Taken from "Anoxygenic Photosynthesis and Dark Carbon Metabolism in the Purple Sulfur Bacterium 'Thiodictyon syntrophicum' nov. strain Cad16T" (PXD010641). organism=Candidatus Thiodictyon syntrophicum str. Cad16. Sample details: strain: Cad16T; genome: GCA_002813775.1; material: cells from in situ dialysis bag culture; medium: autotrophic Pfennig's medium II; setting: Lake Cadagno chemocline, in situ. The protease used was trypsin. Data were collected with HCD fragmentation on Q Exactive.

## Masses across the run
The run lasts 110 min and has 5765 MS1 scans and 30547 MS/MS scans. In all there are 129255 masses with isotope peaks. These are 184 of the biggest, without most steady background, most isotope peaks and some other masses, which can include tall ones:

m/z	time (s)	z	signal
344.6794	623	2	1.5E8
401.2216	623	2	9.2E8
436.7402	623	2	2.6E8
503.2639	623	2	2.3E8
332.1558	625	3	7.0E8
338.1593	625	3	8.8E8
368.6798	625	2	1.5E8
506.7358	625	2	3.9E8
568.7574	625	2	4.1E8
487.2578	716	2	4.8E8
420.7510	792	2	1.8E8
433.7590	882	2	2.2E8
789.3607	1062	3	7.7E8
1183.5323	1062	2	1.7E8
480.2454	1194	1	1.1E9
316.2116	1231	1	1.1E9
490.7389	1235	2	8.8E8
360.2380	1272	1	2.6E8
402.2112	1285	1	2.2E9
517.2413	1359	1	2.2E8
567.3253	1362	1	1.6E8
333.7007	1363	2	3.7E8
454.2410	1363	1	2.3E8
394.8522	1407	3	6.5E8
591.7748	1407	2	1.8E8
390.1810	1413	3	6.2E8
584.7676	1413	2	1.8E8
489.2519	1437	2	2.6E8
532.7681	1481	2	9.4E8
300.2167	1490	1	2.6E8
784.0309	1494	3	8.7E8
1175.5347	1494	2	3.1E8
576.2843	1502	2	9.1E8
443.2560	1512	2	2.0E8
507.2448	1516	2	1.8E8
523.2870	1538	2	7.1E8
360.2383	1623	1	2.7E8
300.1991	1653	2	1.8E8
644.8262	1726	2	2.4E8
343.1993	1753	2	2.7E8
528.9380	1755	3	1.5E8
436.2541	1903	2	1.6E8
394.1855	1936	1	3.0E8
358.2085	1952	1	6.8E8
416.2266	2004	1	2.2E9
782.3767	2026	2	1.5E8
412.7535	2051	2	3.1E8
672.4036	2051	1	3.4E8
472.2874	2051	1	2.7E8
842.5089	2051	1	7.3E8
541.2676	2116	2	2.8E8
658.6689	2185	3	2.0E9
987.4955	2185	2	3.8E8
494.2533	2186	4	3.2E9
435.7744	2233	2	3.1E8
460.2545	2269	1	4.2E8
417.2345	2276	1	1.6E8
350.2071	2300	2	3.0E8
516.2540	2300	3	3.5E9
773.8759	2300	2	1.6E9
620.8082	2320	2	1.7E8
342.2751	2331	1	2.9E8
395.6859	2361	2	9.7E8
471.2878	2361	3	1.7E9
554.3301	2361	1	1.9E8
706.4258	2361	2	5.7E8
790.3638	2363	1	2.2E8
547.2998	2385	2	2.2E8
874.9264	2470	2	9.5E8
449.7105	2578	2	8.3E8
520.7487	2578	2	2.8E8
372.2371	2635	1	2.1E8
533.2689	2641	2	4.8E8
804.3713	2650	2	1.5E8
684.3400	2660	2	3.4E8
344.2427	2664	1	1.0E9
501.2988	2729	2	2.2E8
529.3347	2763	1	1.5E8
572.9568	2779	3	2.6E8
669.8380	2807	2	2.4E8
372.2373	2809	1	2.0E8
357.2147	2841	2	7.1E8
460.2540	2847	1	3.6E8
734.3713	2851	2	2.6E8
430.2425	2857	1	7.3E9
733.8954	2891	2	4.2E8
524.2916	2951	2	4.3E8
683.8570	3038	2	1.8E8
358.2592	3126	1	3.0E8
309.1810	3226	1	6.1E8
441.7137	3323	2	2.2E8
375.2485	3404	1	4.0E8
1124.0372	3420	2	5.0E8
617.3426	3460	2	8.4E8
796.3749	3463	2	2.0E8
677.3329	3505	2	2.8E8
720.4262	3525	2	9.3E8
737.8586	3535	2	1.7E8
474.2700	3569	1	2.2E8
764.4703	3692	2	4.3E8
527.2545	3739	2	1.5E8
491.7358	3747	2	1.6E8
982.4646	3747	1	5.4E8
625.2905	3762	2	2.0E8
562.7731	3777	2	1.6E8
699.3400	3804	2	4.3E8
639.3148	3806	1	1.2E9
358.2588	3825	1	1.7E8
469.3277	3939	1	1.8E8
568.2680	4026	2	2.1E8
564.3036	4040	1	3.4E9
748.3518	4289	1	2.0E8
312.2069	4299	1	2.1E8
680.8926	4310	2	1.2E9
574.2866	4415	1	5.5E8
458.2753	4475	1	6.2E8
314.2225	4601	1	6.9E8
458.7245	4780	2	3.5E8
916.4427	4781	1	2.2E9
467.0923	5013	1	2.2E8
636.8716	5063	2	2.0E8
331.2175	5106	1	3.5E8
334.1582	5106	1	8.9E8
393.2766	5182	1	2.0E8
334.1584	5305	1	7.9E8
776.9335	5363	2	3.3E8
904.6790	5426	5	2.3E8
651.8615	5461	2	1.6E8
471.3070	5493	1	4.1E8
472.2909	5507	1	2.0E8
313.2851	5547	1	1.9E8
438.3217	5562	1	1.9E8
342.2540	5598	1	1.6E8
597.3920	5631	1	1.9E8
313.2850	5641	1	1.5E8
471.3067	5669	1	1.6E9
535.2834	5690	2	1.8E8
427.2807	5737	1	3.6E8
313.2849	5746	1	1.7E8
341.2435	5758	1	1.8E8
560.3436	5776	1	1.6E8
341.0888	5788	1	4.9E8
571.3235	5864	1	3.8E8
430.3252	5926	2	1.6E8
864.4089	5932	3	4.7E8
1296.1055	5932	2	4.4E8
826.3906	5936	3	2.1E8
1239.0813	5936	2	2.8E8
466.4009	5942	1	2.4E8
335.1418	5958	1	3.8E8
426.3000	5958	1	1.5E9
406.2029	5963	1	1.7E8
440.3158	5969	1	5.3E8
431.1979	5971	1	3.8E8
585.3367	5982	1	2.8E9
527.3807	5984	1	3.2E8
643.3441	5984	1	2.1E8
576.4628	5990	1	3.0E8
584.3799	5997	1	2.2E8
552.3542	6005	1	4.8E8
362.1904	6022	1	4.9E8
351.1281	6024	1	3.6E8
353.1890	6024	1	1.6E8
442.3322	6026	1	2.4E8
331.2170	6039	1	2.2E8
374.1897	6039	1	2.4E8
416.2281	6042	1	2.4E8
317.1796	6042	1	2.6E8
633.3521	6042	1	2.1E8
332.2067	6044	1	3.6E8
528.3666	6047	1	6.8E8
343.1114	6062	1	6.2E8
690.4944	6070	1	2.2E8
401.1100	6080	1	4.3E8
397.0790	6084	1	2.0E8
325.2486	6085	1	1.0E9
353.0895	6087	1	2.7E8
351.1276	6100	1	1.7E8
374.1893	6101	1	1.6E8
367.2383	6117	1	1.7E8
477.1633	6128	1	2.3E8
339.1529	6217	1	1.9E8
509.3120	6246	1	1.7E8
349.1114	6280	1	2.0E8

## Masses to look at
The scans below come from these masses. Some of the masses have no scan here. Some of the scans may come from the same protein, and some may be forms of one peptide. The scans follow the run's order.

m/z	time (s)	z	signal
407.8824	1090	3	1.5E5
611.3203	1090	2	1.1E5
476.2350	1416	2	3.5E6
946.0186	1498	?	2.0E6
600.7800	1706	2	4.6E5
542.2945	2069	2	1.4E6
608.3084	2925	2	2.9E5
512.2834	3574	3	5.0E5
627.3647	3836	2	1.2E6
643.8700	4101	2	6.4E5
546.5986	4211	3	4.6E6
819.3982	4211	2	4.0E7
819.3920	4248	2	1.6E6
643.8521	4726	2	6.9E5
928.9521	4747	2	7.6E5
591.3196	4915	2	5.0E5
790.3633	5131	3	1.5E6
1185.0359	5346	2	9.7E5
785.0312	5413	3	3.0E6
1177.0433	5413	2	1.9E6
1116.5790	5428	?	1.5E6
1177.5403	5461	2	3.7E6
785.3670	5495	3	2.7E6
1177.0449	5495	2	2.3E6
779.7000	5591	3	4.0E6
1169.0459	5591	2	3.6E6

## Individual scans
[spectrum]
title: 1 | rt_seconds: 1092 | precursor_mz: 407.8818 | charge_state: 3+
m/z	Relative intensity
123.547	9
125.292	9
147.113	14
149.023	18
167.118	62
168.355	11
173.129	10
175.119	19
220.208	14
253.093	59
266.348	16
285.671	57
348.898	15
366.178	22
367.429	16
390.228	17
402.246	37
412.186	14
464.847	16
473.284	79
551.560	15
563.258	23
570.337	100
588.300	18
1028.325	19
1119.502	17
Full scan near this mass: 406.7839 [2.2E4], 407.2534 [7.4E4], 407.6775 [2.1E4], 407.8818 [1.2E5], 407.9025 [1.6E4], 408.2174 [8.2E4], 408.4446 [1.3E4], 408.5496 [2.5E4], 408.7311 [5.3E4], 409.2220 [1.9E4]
First choice: DHLGGTAPAQVR 0.99
From: Argininosuccinate lyase (argH, A0A2K8UA08, Candidatus Thiodictyon)
Marked peaks: y1 (175.12), b2 (253.09), y5^2 (285.67), b3 (366.18), y3 (402.25), y4 (473.28), b6-H2O (563.26), y5 (570.34)

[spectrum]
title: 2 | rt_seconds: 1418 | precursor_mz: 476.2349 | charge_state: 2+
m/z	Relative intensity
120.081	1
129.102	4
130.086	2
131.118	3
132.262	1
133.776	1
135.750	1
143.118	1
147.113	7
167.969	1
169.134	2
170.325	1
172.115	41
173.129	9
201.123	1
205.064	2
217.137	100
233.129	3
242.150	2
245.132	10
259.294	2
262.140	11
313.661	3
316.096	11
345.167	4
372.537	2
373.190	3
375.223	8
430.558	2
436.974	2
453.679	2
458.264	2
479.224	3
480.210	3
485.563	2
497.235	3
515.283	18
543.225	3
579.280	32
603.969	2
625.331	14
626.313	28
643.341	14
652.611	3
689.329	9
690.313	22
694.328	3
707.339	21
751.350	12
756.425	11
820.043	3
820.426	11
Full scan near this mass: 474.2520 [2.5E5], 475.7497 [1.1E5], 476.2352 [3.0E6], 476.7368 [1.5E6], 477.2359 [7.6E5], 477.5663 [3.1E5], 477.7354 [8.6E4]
First choice: MLQGM(+15.99)LDK 0.99
From: Tellurite resistance TerB (THSYN_05220, A0A2K8U4S7, Candidatus Thiodictyon)
Marked peaks: y1-H2O (129.10), y1-NH3 (130.09), y1 (147.11), GM(+15.99) internal (205.06), a2 (217.14), LQ internal (242.15), b2 (245.13), y2 (262.14), y6-H2O^2 (345.17), b3 (373.19), y3 (375.22), y4-CH4SO (458.26), y5-CH4SO (515.28), y5 (579.28), y6-CH4SO (643.34), y6-H2O (689.33), y6-NH3 (690.31), y6 (707.34), y7-CH4SO (756.43), y7 (820.43)

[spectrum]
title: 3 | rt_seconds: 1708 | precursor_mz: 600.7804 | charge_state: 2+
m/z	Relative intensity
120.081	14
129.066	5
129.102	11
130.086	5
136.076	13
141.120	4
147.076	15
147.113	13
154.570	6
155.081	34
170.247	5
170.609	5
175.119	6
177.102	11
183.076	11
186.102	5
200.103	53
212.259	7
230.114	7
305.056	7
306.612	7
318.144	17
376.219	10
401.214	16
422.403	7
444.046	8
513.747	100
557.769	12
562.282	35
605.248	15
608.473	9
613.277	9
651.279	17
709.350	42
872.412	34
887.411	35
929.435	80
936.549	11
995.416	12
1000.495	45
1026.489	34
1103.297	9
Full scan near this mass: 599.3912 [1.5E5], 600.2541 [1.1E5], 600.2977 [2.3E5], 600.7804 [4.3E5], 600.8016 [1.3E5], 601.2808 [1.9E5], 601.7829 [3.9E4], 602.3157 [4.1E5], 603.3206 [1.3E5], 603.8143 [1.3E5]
First choice: SSPGYFADTQK 0.99
From: Uptake hydrogenase large subunit (THSYN_28095, A0A2K8UFT5, Candidatus Thiodictyon)
Marked peaks: F immonium (120.08), y1-H2O (129.10), y1-NH3 (130.09), Y immonium (136.08), a2 (147.08), y1 (147.11), PG internal (155.08), TQ internal (230.11), PGY internal (318.14), y3 (376.22), y9^2 (513.75), y5 (562.28), PGYFAD internal (651.28), y6 (709.35), y7 (872.41), y8 (929.44), y9 (1026.49)

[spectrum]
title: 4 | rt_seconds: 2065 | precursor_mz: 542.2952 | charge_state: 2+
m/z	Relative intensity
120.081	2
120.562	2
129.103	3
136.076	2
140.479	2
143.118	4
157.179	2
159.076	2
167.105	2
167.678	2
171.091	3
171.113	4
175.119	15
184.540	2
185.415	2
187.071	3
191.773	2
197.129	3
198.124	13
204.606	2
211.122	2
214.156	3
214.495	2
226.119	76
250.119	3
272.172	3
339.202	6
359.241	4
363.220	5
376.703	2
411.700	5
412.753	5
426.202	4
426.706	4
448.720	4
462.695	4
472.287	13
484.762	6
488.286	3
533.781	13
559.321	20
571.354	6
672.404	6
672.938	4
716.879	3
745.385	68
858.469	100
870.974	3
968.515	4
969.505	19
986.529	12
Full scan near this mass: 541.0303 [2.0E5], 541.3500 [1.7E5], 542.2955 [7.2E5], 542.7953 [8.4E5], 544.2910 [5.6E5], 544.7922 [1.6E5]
First choice: PQIGEAEALR 0.99
From: Tellurite resistance TerB (THSYN_05220, A0A2K8U4S7, Candidatus Thiodictyon)
Marked peaks: IG-CO internal (143.12), GE-CO internal (159.08), IG internal (171.11), y1 (175.12), GE internal (187.07), a2 (198.12), b2 (226.12), b3 (339.20), y3 (359.24), y9-H2O^2 (484.76), y4 (488.29), parent-NH3^2 (533.78), y5 (559.32), y7 (745.39), y8 (858.47), y9-H2O (968.52), y9-NH3 (969.51), y9 (986.53)

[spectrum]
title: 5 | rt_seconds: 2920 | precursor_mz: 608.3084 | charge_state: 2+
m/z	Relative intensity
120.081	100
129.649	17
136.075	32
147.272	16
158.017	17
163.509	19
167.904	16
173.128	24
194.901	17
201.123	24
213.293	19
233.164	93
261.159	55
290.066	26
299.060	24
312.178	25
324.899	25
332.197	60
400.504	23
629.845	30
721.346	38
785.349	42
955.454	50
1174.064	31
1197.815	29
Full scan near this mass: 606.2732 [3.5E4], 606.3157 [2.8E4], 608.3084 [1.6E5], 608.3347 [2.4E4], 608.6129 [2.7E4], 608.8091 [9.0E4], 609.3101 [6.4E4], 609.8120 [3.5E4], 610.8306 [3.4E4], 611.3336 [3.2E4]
First choice: LFAVGYEM(+15.99)AAK 0.90
From: Patatin (THSYN_31460, A0A2K8UIT5, Candidatus Thiodictyon)
Marked peaks: F immonium (120.08), Y immonium (136.08), y2-NH3 (201.12), a2 (233.16), b2 (261.16), b3 (332.20), y7 (785.35), y9 (955.45)

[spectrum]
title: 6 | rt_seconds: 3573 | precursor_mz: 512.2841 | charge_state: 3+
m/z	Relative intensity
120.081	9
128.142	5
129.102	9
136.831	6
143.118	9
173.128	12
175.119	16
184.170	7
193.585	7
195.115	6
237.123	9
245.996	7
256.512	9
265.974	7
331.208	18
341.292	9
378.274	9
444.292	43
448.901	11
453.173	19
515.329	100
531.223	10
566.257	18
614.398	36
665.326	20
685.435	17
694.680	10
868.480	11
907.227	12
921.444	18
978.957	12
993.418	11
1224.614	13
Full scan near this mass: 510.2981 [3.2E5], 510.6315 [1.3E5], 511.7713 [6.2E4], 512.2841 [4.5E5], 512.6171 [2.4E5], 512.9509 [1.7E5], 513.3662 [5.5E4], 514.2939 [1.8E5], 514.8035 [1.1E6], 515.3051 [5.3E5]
First choice: DAHEIVGQAVALGVR 0.99
From: Argininosuccinate lyase (argH, A0A2K8UA08, Candidatus Thiodictyon)
Marked peaks: y1 (175.12), y3 (331.21), y4 (444.29), b4 (453.17), y5 (515.33), b5 (566.26), y6 (614.40), b6 (665.33), y7 (685.44), b9 (921.44)

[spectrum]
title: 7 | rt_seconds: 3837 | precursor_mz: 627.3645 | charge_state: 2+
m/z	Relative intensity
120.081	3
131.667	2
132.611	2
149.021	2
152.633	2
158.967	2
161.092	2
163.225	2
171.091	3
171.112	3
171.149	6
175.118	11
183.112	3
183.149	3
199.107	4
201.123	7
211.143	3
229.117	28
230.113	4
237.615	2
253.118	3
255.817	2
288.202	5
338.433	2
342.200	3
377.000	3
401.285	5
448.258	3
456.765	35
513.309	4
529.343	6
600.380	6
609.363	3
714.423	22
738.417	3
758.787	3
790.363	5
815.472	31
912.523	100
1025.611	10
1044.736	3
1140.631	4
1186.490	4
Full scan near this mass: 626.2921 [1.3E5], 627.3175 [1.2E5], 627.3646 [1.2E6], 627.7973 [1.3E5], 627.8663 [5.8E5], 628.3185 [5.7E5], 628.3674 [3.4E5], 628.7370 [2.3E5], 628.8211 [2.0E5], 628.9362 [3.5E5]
First choice: IDLPTNAQLIR 0.99
From: Uptake hydrogenase large subunit (THSYN_28095, A0A2K8UFT5, Candidatus Thiodictyon)
Marked peaks: PT-CO internal (171.11), y1 (175.12), LP-CO internal (183.15), PT internal (199.11), a2 (201.12), LP internal (211.14), b2 (229.12), y2 (288.20), b3 (342.20), y3 (401.29), y8^2 (456.77), y9^2 (513.31), y4 (529.34), y5 (600.38), y6 (714.42), y7 (815.47), y8 (912.52), y9 (1025.61), y10 (1140.63)

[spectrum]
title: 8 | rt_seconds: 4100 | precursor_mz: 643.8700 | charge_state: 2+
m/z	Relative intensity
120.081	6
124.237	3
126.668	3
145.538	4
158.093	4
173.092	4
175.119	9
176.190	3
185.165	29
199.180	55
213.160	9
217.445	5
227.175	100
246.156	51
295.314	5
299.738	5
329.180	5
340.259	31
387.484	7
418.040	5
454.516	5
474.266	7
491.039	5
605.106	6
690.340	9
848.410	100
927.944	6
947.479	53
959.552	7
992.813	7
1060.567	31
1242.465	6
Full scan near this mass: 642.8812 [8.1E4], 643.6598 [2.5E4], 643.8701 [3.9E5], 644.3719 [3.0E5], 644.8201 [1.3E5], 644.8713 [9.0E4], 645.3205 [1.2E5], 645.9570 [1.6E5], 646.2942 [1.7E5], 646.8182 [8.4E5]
First choice: LLLVGTTDLDAR 0.99
From: Patatin (THSYN_31460, A0A2K8UIT5, Candidatus Thiodictyon)
Marked peaks: y1-NH3 (158.09), y1 (175.12), LV-CO internal (185.17), a2 (199.18), LV internal (213.16), b2 (227.18), y2 (246.16), b3 (340.26), y4 (474.27), y6 (690.34), y8 (848.41), y9 (947.48), y10 (1060.57)

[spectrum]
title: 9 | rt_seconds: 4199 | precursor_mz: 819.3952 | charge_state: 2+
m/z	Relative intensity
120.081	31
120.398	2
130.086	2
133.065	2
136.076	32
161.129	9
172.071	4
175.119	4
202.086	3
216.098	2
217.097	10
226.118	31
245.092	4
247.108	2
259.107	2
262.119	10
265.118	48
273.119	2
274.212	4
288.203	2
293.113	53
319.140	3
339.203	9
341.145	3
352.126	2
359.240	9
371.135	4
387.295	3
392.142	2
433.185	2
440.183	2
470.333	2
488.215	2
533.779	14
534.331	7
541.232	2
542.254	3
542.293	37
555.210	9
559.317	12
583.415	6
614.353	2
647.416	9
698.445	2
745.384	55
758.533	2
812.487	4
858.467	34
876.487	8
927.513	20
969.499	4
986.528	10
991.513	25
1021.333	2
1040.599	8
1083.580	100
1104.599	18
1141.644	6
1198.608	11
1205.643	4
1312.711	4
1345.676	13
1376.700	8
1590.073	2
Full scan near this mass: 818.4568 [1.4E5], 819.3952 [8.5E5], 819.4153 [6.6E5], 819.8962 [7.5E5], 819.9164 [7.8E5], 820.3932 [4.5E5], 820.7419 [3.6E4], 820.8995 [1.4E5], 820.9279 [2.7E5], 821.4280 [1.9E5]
Against scan 4, this peptide measures about 554.20 Da heavier. The peaks in common include that scan's y1, y3, y5, y7, y8 and y9.
First choice: YEFDPQIGEAEALR 0.99
From: Tellurite resistance TerB (THSYN_05220, A0A2K8U4S7, Candidatus Thiodictyon)
Marked peaks: F immonium (120.08), Y immonium (136.08), y1 (175.12), PQ internal (226.12), a2 (265.12), y2 (288.20), b2 (293.11), PQI internal (339.20), DPQ internal (341.15), y3 (359.24), EFD internal (392.14), b3 (440.18), FDPQ internal (488.22), y10-NH3^2 (533.78), y10^2 (542.29), b4 (555.21), y5 (559.32), y7 (745.38), y8 (858.47), y9-NH3 (969.50), y9 (986.53), y10 (1083.58), y11 (1198.61), y12 (1345.68)

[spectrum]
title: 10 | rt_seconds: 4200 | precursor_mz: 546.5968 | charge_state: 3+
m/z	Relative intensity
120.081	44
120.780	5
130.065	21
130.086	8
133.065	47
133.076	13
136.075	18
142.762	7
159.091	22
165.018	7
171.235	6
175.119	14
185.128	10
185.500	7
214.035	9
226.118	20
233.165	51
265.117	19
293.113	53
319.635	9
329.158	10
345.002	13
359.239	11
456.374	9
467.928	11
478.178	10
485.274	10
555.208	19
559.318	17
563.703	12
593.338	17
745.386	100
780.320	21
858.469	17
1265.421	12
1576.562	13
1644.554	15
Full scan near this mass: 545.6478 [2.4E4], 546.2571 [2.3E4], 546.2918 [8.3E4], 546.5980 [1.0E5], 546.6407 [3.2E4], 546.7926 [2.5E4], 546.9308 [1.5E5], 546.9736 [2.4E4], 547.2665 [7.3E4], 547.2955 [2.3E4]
Same neutral mass as scan 9, at another charge and at about the same time. Shared peaks include that scan's b2, b4, y1, y3, y5, y7 and y8.
First choice: YEFDPQIGEAEALR 0.99
From: Tellurite resistance TerB (THSYN_05220, A0A2K8U4S7, Candidatus Thiodictyon)
Marked peaks: F immonium (120.08), Y immonium (136.08), y1 (175.12), AL internal (185.13), PQ internal (226.12), a2 (265.12), b2 (293.11), y3 (359.24), b4 (555.21), y5 (559.32), y7 (745.39), b6 (780.32), y8 (858.47)

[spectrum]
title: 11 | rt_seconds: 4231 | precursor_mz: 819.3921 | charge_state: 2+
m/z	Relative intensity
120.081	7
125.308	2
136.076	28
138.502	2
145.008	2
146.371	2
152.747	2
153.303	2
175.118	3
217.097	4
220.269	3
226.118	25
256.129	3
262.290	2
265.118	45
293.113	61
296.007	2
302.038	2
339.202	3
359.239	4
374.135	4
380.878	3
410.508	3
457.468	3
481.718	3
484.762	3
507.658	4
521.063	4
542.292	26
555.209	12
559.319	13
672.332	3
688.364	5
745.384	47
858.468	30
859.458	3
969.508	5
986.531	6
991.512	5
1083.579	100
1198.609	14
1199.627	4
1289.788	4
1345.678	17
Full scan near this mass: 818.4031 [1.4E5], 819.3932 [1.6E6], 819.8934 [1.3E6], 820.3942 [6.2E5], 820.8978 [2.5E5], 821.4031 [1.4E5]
The same neutral mass as scan 10, in a different charge state. Recurring here: that scan's b2, b4, y1, y3, y5, y7 and y8.
First choice: YEFDPQIGEAEALR 0.99
From: Tellurite resistance TerB (THSYN_05220, A0A2K8U4S7, Candidatus Thiodictyon)
Marked peaks: F immonium (120.08), Y immonium (136.08), y1 (175.12), PQ internal (226.12), a2 (265.12), b2 (293.11), PQI internal (339.20), y3 (359.24), y9-H2O^2 (484.76), y10^2 (542.29), b4 (555.21), y5 (559.32), y6 (688.36), y7 (745.38), y8 (858.47), y9-NH3 (969.51), y9 (986.53), y10 (1083.58), y11 (1198.61), y12 (1345.68)

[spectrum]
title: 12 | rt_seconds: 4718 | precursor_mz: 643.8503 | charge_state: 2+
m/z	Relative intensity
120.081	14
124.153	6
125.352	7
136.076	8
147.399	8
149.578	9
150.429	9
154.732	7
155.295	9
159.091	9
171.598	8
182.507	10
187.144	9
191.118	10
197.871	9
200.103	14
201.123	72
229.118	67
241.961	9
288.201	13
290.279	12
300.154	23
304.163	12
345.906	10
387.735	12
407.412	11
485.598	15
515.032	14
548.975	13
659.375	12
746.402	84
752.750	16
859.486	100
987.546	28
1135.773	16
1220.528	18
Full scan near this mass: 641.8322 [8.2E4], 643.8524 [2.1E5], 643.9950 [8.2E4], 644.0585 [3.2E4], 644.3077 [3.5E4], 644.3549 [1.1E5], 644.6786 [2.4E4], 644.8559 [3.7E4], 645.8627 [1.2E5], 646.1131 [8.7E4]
First choice: DLAQLSIEELR 0.99
From: Argininosuccinate lyase (argH, A0A2K8UA08, Candidatus Thiodictyon)
Marked peaks: AQ internal (200.10), a2 (201.12), b2 (229.12), y2 (288.20), b3 (300.15), y5 (659.38), y6 (746.40), y7 (859.49), y8 (987.55)

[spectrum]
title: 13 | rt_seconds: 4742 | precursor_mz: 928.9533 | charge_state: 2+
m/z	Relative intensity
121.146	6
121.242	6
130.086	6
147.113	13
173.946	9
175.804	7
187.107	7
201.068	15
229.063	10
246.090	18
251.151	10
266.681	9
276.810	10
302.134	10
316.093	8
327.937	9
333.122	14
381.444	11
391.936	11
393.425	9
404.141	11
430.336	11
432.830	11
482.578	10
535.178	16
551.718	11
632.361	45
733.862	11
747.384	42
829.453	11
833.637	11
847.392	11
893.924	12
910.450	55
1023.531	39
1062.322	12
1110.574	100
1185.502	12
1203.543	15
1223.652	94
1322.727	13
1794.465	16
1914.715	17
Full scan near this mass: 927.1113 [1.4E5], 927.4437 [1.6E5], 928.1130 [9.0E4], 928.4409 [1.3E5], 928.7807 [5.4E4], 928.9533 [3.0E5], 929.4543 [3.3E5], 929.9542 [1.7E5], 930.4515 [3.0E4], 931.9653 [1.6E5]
First choice: MNSSDVLSLYDSGEVIK 0.99
From: Tellurite resistance TerB (THSYN_05220, A0A2K8U4S7, Candidatus Thiodictyon)
Marked peaks: y1-NH3 (130.09), y1 (147.11), b2-NH3 (229.06), b2 (246.09), SDV internal (302.13), b3-NH3 (316.09), b3 (333.12), NSSD internal (404.14), b5 (535.18), y6 (632.36), y7 (747.38), y8 (910.45), y9 (1023.53), y10 (1110.57), y11 (1223.65), y12 (1322.73)

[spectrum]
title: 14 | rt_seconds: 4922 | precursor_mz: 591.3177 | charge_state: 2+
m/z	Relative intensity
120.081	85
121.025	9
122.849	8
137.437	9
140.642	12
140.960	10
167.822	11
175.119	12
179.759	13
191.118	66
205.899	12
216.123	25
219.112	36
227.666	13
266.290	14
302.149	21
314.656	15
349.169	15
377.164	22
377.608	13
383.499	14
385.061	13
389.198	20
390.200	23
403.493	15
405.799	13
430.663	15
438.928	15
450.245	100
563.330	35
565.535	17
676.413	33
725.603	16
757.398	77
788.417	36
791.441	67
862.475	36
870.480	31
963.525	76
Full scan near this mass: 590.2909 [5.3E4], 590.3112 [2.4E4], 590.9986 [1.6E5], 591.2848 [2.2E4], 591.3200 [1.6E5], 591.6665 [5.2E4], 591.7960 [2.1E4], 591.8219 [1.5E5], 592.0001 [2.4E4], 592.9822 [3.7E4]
First choice: AFTADLLGFAR 0.99
From: Argininosuccinate lyase (argH, A0A2K8UA08, Candidatus Thiodictyon)
Marked peaks: F immonium (120.08), y1 (175.12), a2 (191.12), b2 (219.11), b3-H2O (302.15), y4 (450.25), y5 (563.33), y6 (676.41), y7 (791.44), y8 (862.48), y9 (963.53)

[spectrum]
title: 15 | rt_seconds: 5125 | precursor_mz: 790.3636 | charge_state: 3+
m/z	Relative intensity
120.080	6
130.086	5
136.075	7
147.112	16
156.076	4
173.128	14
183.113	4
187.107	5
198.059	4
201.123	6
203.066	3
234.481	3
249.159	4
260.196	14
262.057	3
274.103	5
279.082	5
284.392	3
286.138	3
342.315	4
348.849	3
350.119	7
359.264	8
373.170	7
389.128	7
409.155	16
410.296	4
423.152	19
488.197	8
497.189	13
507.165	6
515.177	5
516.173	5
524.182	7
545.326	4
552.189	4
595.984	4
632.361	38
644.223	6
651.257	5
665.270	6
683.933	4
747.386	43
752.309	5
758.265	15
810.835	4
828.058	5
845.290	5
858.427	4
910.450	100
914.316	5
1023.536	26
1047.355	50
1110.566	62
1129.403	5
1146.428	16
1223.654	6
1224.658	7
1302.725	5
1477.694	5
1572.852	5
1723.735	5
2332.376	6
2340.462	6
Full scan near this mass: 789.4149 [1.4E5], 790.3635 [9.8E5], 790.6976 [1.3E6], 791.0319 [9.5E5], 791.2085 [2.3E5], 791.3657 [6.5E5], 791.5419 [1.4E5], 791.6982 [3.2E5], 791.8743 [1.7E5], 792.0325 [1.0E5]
Against scan 13, the neutral mass is about 512.18 Da heavier. Shared peaks include scan 13's y1, y6, y7, y8, y9, y10 and y11. Moved by the same mass: scan 13's b2 to 758.27 (b6 here), b3 to 845.29 (b7 here), b5 to 1047.36 (b9 here).
First choice: M(+15.99)MAFM(+15.99)NSSDVLSLYDSGEVIK 0.60; alternatively MM(+15.99)AFM(+15.99)NSSDVLSLYDSGEVIK 0.40
From: Tellurite resistance TerB (THSYN_05220, A0A2K8U4S7, Candidatus Thiodictyon)
Marked peaks (best match): F immonium (120.08), y1-NH3 (130.09), Y immonium (136.08), y1 (147.11), LS-CO internal (173.13), LS-H2O internal (183.11), LS internal (201.12), SD internal (203.07), y2 (260.20), SGE internal (274.10), b2 (279.08), GEV internal (286.14), b3 (350.12), y3 (359.26), SGEV internal (373.17), DSGE internal (389.13), FM(+15.99)N internal (409.16), YDSG internal (423.15), b4 (497.19), y5 (545.33), y6 (632.36), b5 (644.22), y7 (747.39), b6 (758.27), b7 (845.29), y8 (910.45), b8-H2O (914.32), y9 (1023.54), b9 (1047.36), y10 (1110.57), b10-NH3 (1129.40), b10 (1146.43), y11 (1223.65), y11 isotope (1224.66)

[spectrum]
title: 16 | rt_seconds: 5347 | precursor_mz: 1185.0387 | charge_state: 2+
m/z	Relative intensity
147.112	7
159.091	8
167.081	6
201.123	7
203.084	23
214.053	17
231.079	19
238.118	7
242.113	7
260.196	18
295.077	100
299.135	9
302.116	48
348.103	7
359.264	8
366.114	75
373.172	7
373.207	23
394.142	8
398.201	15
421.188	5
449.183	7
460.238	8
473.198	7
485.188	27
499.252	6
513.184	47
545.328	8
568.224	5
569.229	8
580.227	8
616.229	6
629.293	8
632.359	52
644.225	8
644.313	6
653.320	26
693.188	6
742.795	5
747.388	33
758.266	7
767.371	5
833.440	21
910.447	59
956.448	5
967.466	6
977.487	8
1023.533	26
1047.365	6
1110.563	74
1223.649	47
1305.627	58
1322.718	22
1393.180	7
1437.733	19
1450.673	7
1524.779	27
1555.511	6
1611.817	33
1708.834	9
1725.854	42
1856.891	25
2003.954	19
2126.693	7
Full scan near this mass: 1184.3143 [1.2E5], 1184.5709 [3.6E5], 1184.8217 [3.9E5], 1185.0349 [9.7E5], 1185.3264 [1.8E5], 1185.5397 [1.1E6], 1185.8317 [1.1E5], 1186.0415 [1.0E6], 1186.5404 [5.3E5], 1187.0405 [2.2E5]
Against scan 13, the neutral mass is about 512.17 Da heavier. Shared peaks include scan 13's y1, y6, y7, y8, y9, y10, y11 and y12. Moved by the same mass: scan 13's b2 to 758.27 (b6 here), b5 to 1047.37 (b9 here).
First choice: M(+15.99)M(+15.99)AFMNSSDVLSLYDSGEVIK 0.99
From: Tellurite resistance TerB (THSYN_05220, A0A2K8U4S7, Candidatus Thiodictyon)
Marked peaks: y1 (147.11), LS internal (201.12), b2-CH4SO (231.08), y2 (260.20), b2 (295.08), b3-CH4SO (302.12), b3-H2O (348.10), y3 (359.26), b3 (366.11), SGEV internal (373.17), b4-CH4SO (449.18), a4 (485.19), b4 (513.18), y5 (545.33), b5-CH4SO (580.23), a5 (616.23), y6 (632.36), b5 (644.23), y7 (747.39), b6 (758.27), y8 (910.45), y9 (1023.53), b9 (1047.37), y10 (1110.56), y11 (1223.65), y12 (1322.72), y13 (1437.73), y14 (1524.78), y15 (1611.82), y16-NH3 (1708.83), y16 (1725.85), y17 (1856.89), y18 (2003.95)

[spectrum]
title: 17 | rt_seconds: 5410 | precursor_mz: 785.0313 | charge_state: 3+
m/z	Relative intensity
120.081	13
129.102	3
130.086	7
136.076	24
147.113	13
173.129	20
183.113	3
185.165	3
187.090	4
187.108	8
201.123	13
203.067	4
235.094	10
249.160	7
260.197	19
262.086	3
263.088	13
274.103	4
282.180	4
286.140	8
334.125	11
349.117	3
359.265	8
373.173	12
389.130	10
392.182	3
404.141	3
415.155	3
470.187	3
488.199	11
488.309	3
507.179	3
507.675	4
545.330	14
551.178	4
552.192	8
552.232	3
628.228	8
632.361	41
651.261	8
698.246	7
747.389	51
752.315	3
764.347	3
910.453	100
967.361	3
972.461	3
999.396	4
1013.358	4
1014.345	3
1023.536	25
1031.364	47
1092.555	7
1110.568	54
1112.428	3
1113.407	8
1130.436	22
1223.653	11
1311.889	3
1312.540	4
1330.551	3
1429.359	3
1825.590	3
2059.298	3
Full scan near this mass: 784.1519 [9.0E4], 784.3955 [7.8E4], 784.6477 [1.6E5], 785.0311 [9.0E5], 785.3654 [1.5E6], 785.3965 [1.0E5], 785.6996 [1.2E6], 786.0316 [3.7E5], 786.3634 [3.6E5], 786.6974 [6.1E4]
Compared with scan 16, this peptide measures about 15.99 Da lighter. Shared peaks include that scan's y3, y5, y6, y7, y8, y9, y10 and y11. Moved by the same mass: scan 16's b5 to 628.23, b9 to 1031.36.
First choice: MMAFM(+15.99)NSSDVLSLYDSGEVIK 0.99
From: Tellurite resistance TerB (THSYN_05220, A0A2K8U4S7, Candidatus Thiodictyon)
Marked peaks: F immonium (120.08), y1-H2O (129.10), y1-NH3 (130.09), Y immonium (136.08), y1 (147.11), LS-CO internal (173.13), LS-H2O internal (183.11), LS internal (201.12), SD internal (203.07), a2 (235.09), y2 (260.20), M(+15.99)N internal (262.09), b2 (263.09), SGE internal (274.10), GEV internal (286.14), b3 (334.13), M(+15.99)NS internal (349.12), y3 (359.27), SGEV internal (373.17), DSGE internal (389.13), LYD internal (392.18), NSSD internal (404.14), y4 (488.31), y5 (545.33), b5 (628.23), y6 (632.36), y7 (747.39), y8 (910.45), b9-CH4SO (967.36), b9-H2O (1013.36), b9-NH3 (1014.35), y9 (1023.54), b9 (1031.36), y10-H2O (1092.56), y10 (1110.57), b10-H2O (1112.43), b10-NH3 (1113.41), b10 (1130.44), y11 (1223.65), b12-H2O (1312.54), b12 (1330.55)

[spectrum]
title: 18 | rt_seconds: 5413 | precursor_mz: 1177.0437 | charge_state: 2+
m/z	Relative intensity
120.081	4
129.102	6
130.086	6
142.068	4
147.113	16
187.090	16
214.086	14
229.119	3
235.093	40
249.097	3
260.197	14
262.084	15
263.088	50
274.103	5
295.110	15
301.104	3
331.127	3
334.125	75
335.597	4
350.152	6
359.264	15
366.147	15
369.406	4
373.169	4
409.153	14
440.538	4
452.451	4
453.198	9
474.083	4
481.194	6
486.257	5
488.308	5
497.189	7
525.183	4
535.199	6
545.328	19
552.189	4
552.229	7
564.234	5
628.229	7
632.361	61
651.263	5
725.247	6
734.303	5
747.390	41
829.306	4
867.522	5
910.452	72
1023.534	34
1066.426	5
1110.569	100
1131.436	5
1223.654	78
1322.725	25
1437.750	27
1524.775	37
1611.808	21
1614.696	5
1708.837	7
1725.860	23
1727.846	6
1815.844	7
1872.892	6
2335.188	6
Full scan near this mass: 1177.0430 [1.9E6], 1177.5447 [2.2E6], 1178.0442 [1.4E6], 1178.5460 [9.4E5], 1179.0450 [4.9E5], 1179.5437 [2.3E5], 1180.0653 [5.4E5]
The same neutral mass as scan 17, at another charge and at about the same time. The peaks in common include scan 17's y4, y5, y6, y7, y8, y9, y10 and y11.
First choice: MMAFM(+15.99)NSSDVLSLYDSGEVIK 0.99
From: Tellurite resistance TerB (THSYN_05220, A0A2K8U4S7, Candidatus Thiodictyon)
Marked peaks: F immonium (120.08), y1-H2O (129.10), y1-NH3 (130.09), y1 (147.11), EV internal (229.12), a2 (235.09), y2 (260.20), M(+15.99)N internal (262.08), b2 (263.09), SGE internal (274.10), FM(+15.99) internal (295.11), b3 (334.13), MAF internal (350.15), y3 (359.26), AFM(+15.99) internal (366.15), SGEV internal (373.17), FM(+15.99)N internal (409.15), a4 (453.20), b4 (481.19), y4 (488.31), MAFM(+15.99) internal (497.19), y5 (545.33), b5-CH4SO (564.23), b5 (628.23), y6 (632.36), b6-NH3 (725.25), y7 (747.39), b7 (829.31), y8 (910.45), y9 (1023.53), b10-CH4SO (1066.43), y10 (1110.57), y11 (1223.65), y12 (1322.73), y13 (1437.75), y14 (1524.78), y15 (1611.81), y16-NH3 (1708.84), y16 (1725.86), y17 (1872.89)

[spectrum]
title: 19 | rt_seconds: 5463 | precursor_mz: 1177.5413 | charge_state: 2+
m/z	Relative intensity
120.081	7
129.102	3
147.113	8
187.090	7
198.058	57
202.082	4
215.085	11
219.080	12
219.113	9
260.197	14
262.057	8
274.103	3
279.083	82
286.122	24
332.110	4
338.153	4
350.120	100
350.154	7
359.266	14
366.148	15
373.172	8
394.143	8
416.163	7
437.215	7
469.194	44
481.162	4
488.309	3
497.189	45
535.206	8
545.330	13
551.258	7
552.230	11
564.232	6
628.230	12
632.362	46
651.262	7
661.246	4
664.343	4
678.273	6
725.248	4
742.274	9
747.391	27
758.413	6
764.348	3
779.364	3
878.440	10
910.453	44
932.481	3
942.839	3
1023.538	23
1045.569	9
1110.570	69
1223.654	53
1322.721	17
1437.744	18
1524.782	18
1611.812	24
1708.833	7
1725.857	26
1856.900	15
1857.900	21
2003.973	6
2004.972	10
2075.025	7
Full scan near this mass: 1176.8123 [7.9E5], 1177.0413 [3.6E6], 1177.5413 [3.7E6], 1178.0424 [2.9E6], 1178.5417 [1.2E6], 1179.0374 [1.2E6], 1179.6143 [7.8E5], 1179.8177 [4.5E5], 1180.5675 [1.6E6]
First choice: MM(+15.99)AFMNSSDVLSLYDSGEVIK as its M+1 isotope 0.75; alternatively M(+15.99)MAFMNSSDVLSLYDSGEVIK as its M+1 isotope 0.25
From: Tellurite resistance TerB (THSYN_05220, A0A2K8U4S7, Candidatus Thiodictyon)
Marked peaks (best match): F immonium (120.08), y1-H2O (129.10), y1 (147.11), NS internal (202.08), b2-CH4SO (215.09), M(+15.99)A internal (219.08), AF internal (219.11), y2 (260.20), SGE internal (274.10), b2 (279.08), b3-CH4SO (286.12), b3-H2O (332.11), b3 (350.12), AFM internal (350.15), y3 (359.27), M(+15.99)AF internal (366.15), SGEV internal (373.17), a4 (469.19), y4 (488.31), b4 (497.19), y5 (545.33), b5-CH4SO (564.23), b5 (628.23), y6 (632.36), b6-CH4SO (678.27), b6-NH3 (725.25), b6 (742.27), y7 (747.39), y8 (910.45), y9 (1023.54), y10 (1110.57), y11 (1223.65), y12 (1322.72), y13 (1437.74), y14 (1524.78), y15 (1611.81), y16-NH3 (1708.83), y16 (1725.86), y17 (1856.90), y17 isotope (1857.90), y18 (2003.97), y18 isotope (2004.97)

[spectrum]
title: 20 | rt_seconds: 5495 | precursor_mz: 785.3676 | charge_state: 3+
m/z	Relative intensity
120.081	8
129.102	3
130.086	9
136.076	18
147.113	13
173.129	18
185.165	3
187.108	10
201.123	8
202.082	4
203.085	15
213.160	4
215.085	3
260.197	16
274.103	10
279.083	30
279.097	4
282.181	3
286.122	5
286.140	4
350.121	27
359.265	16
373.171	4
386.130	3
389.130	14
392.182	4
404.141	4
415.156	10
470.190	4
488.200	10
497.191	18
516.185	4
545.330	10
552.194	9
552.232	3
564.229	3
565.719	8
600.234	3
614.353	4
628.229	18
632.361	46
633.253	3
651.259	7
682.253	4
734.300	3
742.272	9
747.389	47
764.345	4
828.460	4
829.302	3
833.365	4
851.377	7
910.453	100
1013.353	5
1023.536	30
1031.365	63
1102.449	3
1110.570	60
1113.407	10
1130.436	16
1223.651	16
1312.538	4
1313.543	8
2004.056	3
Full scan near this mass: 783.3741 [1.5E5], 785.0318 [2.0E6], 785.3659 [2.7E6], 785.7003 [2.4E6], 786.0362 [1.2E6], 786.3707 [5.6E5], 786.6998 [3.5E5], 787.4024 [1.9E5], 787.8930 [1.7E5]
First choice: M(+15.99)MAFMNSSDVLSLYDSGEVIK as its M+1 isotope 0.75; alternatively MM(+15.99)AFMNSSDVLSLYDSGEVIK as its M+1 isotope 0.25
From: Tellurite resistance TerB (THSYN_05220, A0A2K8U4S7, Candidatus Thiodictyon)
Marked peaks (best match): F immonium (120.08), y1-H2O (129.10), y1-NH3 (130.09), Y immonium (136.08), y1 (147.11), LS-CO internal (173.13), VL-CO internal (185.17), LS internal (201.12), NS internal (202.08), MA internal (203.09), VL internal (213.16), b2-CH4SO (215.09), y2 (260.20), SGE internal (274.10), b2 (279.08), YD internal (279.10), b3-CH4SO (286.12), GEV internal (286.14), b3 (350.12), y3 (359.27), SGEV internal (373.17), DSGE internal (389.13), LYD internal (392.18), NSSD internal (404.14), b4 (497.19), y5 (545.33), b5-CH4SO (564.23), a5 (600.23), y6-H2O (614.35), b5 (628.23), y6 (632.36), b6 (742.27), y7 (747.39), b7 (829.30), y8 (910.45), b9-H2O (1013.35), y9 (1023.54), b9 (1031.37), y10 (1110.57), b10-NH3 (1113.41), b10 (1130.44), y11 (1223.65), b12-H2O (1312.54), b12-H2O isotope (1313.54)

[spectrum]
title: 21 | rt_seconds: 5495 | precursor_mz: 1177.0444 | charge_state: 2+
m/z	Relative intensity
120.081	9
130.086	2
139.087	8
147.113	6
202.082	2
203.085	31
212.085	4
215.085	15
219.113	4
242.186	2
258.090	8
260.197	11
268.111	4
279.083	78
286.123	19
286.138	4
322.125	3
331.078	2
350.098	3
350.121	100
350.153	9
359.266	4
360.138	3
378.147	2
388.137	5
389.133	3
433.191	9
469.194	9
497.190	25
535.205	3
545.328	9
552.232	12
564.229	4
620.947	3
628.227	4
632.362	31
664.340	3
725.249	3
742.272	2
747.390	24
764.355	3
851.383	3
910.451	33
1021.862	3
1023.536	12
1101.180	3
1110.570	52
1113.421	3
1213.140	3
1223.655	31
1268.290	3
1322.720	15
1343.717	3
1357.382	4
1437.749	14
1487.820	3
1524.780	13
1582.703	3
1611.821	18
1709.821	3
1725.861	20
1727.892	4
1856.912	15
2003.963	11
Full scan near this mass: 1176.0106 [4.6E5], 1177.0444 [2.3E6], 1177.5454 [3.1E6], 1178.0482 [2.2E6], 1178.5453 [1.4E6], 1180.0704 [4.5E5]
The same precursor as scan 18. A modification may sit on another residue here, which would move the fragments between the two sites. Recurring here: that scan's y9, y10, y11, y12, y13, y14, y15 and y16.
First choice: MM(+15.99)AFMNSSDVLSLYDSGEVIK 0.60; alternatively M(+15.99)MAFMNSSDVLSLYDSGEVIK 0.40
From: Tellurite resistance TerB (THSYN_05220, A0A2K8U4S7, Candidatus Thiodictyon)
Marked peaks (best match): F immonium (120.08), y1-NH3 (130.09), y1 (147.11), NS internal (202.08), b2-CH4SO (215.09), AF internal (219.11), y2-H2O (242.19), y2 (260.20), b2 (279.08), b3-CH4SO (286.12), GEV internal (286.14), a3 (322.13), b3 (350.12), AFM internal (350.15), y3 (359.27), DSGE internal (389.13), b4-CH4SO (433.19), a4 (469.19), b4 (497.19), y5 (545.33), b5-CH4SO (564.23), b5 (628.23), y6 (632.36), b6-NH3 (725.25), b6 (742.27), y7 (747.39), y8 (910.45), y9 (1023.54), y10 (1110.57), y11 (1223.66), y12 (1322.72), y13 (1437.75), y14 (1524.78), y15 (1611.82), y16 (1725.86), y17 (1856.91), y18 (2003.96)

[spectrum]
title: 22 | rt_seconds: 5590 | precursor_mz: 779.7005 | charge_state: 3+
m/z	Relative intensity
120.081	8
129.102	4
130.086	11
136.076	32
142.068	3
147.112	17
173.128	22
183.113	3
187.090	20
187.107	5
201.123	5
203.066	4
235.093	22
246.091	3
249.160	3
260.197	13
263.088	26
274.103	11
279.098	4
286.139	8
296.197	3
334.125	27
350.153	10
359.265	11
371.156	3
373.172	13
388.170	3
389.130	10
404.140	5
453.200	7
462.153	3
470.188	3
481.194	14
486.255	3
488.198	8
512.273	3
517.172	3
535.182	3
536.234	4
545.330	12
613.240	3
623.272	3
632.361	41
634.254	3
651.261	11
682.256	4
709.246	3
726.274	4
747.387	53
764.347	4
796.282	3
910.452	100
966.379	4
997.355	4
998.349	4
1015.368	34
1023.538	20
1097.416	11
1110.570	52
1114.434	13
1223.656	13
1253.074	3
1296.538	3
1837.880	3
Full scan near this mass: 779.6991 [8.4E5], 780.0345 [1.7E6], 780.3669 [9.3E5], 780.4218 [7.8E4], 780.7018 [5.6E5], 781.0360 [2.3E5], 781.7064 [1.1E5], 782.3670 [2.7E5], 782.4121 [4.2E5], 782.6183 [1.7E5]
Compared with scan 17, the neutral mass is about 15.99 Da lighter. Shared peaks include that scan's y3, y5, y6, y7, y8, y9, y10 and y11. Shifted by that mass: that scan's b9 to 1015.37, b10 to 1114.43.
First choice: MMAFMNSSDVLSLYDSGEVIK 0.99
From: Tellurite resistance TerB (THSYN_05220, A0A2K8U4S7, Candidatus Thiodictyon)
Marked peaks: F immonium (120.08), y1-H2O (129.10), y1-NH3 (130.09), Y immonium (136.08), y1 (147.11), LS-CO internal (173.13), LS-H2O internal (183.11), LS internal (201.12), SD internal (203.07), a2 (235.09), MN internal (246.09), y2 (260.20), b2 (263.09), SGE internal (274.10), YD internal (279.10), GEV internal (286.14), b3 (334.13), MAF internal (350.15), y3 (359.27), SGEV internal (373.17), DSGE internal (389.13), NSSD internal (404.14), a4 (453.20), b4 (481.19), y9^2 (512.27), y5 (545.33), y6 (632.36), b6-NH3 (709.25), b6 (726.27), y7 (747.39), b7-NH3 (796.28), y8 (910.45), b9-H2O (997.36), b9-NH3 (998.35), b9 (1015.37), y9 (1023.54), b10-NH3 (1097.42), y10 (1110.57), b10 (1114.43), y11 (1223.66), b12-H2O (1296.54)

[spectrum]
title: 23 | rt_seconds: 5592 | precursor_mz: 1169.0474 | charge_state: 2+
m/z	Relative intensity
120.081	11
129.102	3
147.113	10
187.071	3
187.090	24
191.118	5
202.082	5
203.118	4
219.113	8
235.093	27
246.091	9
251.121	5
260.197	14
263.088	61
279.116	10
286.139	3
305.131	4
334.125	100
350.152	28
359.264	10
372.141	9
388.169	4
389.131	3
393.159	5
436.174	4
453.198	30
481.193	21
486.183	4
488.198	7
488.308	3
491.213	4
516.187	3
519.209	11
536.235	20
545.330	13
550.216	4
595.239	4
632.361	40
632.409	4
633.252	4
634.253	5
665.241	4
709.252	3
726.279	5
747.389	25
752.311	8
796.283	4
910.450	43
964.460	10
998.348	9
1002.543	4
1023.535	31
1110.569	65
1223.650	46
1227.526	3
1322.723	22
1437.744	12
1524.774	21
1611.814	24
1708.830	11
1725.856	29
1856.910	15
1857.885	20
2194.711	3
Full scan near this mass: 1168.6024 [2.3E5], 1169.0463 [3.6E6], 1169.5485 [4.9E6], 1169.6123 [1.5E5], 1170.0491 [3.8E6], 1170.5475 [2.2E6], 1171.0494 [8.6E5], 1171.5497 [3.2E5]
The same neutral mass as scan 22, in a different charge state and at about the same time. Shared peaks include scan 22's y3, y5, y6, y7, y8, y9, y10 and y11.
First choice: MMAFMNSSDVLSLYDSGEVIK 0.99
From: Tellurite resistance TerB (THSYN_05220, A0A2K8U4S7, Candidatus Thiodictyon)
Marked peaks: F immonium (120.08), y1-H2O (129.10), y1 (147.11), GE internal (187.07), AF-CO internal (191.12), NS internal (202.08), AF internal (219.11), a2 (235.09), MN internal (246.09), FM-CO internal (251.12), y2 (260.20), b2 (263.09), FM internal (279.12), GEV internal (286.14), b3 (334.13), MAF internal (350.15), y3 (359.26), DSGE internal (389.13), FMN internal (393.16), a4 (453.20), b4 (481.19), y4 (488.31), y5 (545.33), y6 (632.36), b6-NH3 (709.25), b6 (726.28), y7 (747.39), b7-NH3 (796.28), y8 (910.45), b9-NH3 (998.35), y9 (1023.54), y10 (1110.57), y11 (1223.65), b11 (1227.53), y12 (1322.72), y13 (1437.74), y14 (1524.77), y15 (1611.81), y16-NH3 (1708.83), y16 (1725.86), y17 (1856.91)

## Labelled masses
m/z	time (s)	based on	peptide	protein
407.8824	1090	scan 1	DHLGGTAPAQVR	argH
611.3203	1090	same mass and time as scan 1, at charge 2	DHLGGTAPAQVR	argH
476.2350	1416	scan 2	MLQGM(+15.99)LDK	Tellurite resistance TerB (A0A2K8U4S7)
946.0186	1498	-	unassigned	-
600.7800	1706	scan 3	SSPGYFADTQK	Uptake hydrogenase large subunit (A0A2K8UFT5)
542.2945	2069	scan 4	PQIGEAEALR	Tellurite resistance TerB (A0A2K8U4S7)
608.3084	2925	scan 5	LFAVGYEM(+15.99)AAK	Patatin (A0A2K8UIT5)
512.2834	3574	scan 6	DAHEIVGQAVALGVR	argH
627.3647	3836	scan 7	IDLPTNAQLIR	Uptake hydrogenase large subunit (A0A2K8UFT5)
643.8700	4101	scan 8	LLLVGTTDLDAR	Patatin (A0A2K8UIT5)
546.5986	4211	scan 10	YEFDPQIGEAEALR	Tellurite resistance TerB (A0A2K8U4S7)
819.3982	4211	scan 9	YEFDPQIGEAEALR	Tellurite resistance TerB (A0A2K8U4S7)
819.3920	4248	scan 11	YEFDPQIGEAEALR	Tellurite resistance TerB (A0A2K8U4S7)
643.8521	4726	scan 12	DLAQLSIEELR	argH
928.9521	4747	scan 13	MNSSDVLSLYDSGEVIK	Tellurite resistance TerB (A0A2K8U4S7)
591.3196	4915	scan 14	AFTADLLGFAR	argH
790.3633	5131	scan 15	M(+15.99)MAFM(+15.99)NSSDVLSLYDSGEVIK (site uncertain)	Tellurite resistance TerB (A0A2K8U4S7)
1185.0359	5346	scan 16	M(+15.99)M(+15.99)AFMNSSDVLSLYDSGEVIK	Tellurite resistance TerB (A0A2K8U4S7)
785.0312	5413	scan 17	MMAFM(+15.99)NSSDVLSLYDSGEVIK	Tellurite resistance TerB (A0A2K8U4S7)
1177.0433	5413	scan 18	MMAFM(+15.99)NSSDVLSLYDSGEVIK	Tellurite resistance TerB (A0A2K8U4S7)
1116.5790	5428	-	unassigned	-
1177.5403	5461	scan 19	MM(+15.99)AFMNSSDVLSLYDSGEVIK as its M+1 isotope (site uncertain)	Tellurite resistance TerB (A0A2K8U4S7)
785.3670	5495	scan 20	M(+15.99)MAFMNSSDVLSLYDSGEVIK as its M+1 isotope (site uncertain)	Tellurite resistance TerB (A0A2K8U4S7)
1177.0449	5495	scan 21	MM(+15.99)AFMNSSDVLSLYDSGEVIK (site uncertain)	Tellurite resistance TerB (A0A2K8U4S7)
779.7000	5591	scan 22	MMAFMNSSDVLSLYDSGEVIK	Tellurite resistance TerB (A0A2K8U4S7)
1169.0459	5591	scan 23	MMAFMNSSDVLSLYDSGEVIK	Tellurite resistance TerB (A0A2K8U4S7)

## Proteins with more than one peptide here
- Scans 1, 6, 12 and 14: 4 peptides of Argininosuccinate lyase (argH, A0A2K8UA08, Candidatus Thiodictyon). These scans cover residues 221-231, 394-408, 412-422 and 446-457 of its 469 residues.
- Scans 2, 4, 9, 10, 11, 13, 15, 16, 17, 18, 19, 20, 21, 22 and 23: 5 peptides of Tellurite resistance TerB (THSYN_05220, A0A2K8U4S7, Candidatus Thiodictyon). These scans cover residues 5-12, 58-78 and 87-100 of its 155 residues.
- Scans 3 and 7: 2 peptides of Uptake hydrogenase large subunit (THSYN_28095, A0A2K8UFT5, Candidatus Thiodictyon). These scans cover residues 82-92 and 143-153 of its 576 residues.
- Scans 5 and 8: 2 peptides of Patatin (THSYN_31460, A0A2K8UIT5, Candidatus Thiodictyon). These scans cover residues 198-209 and 375-385 of its 405 residues.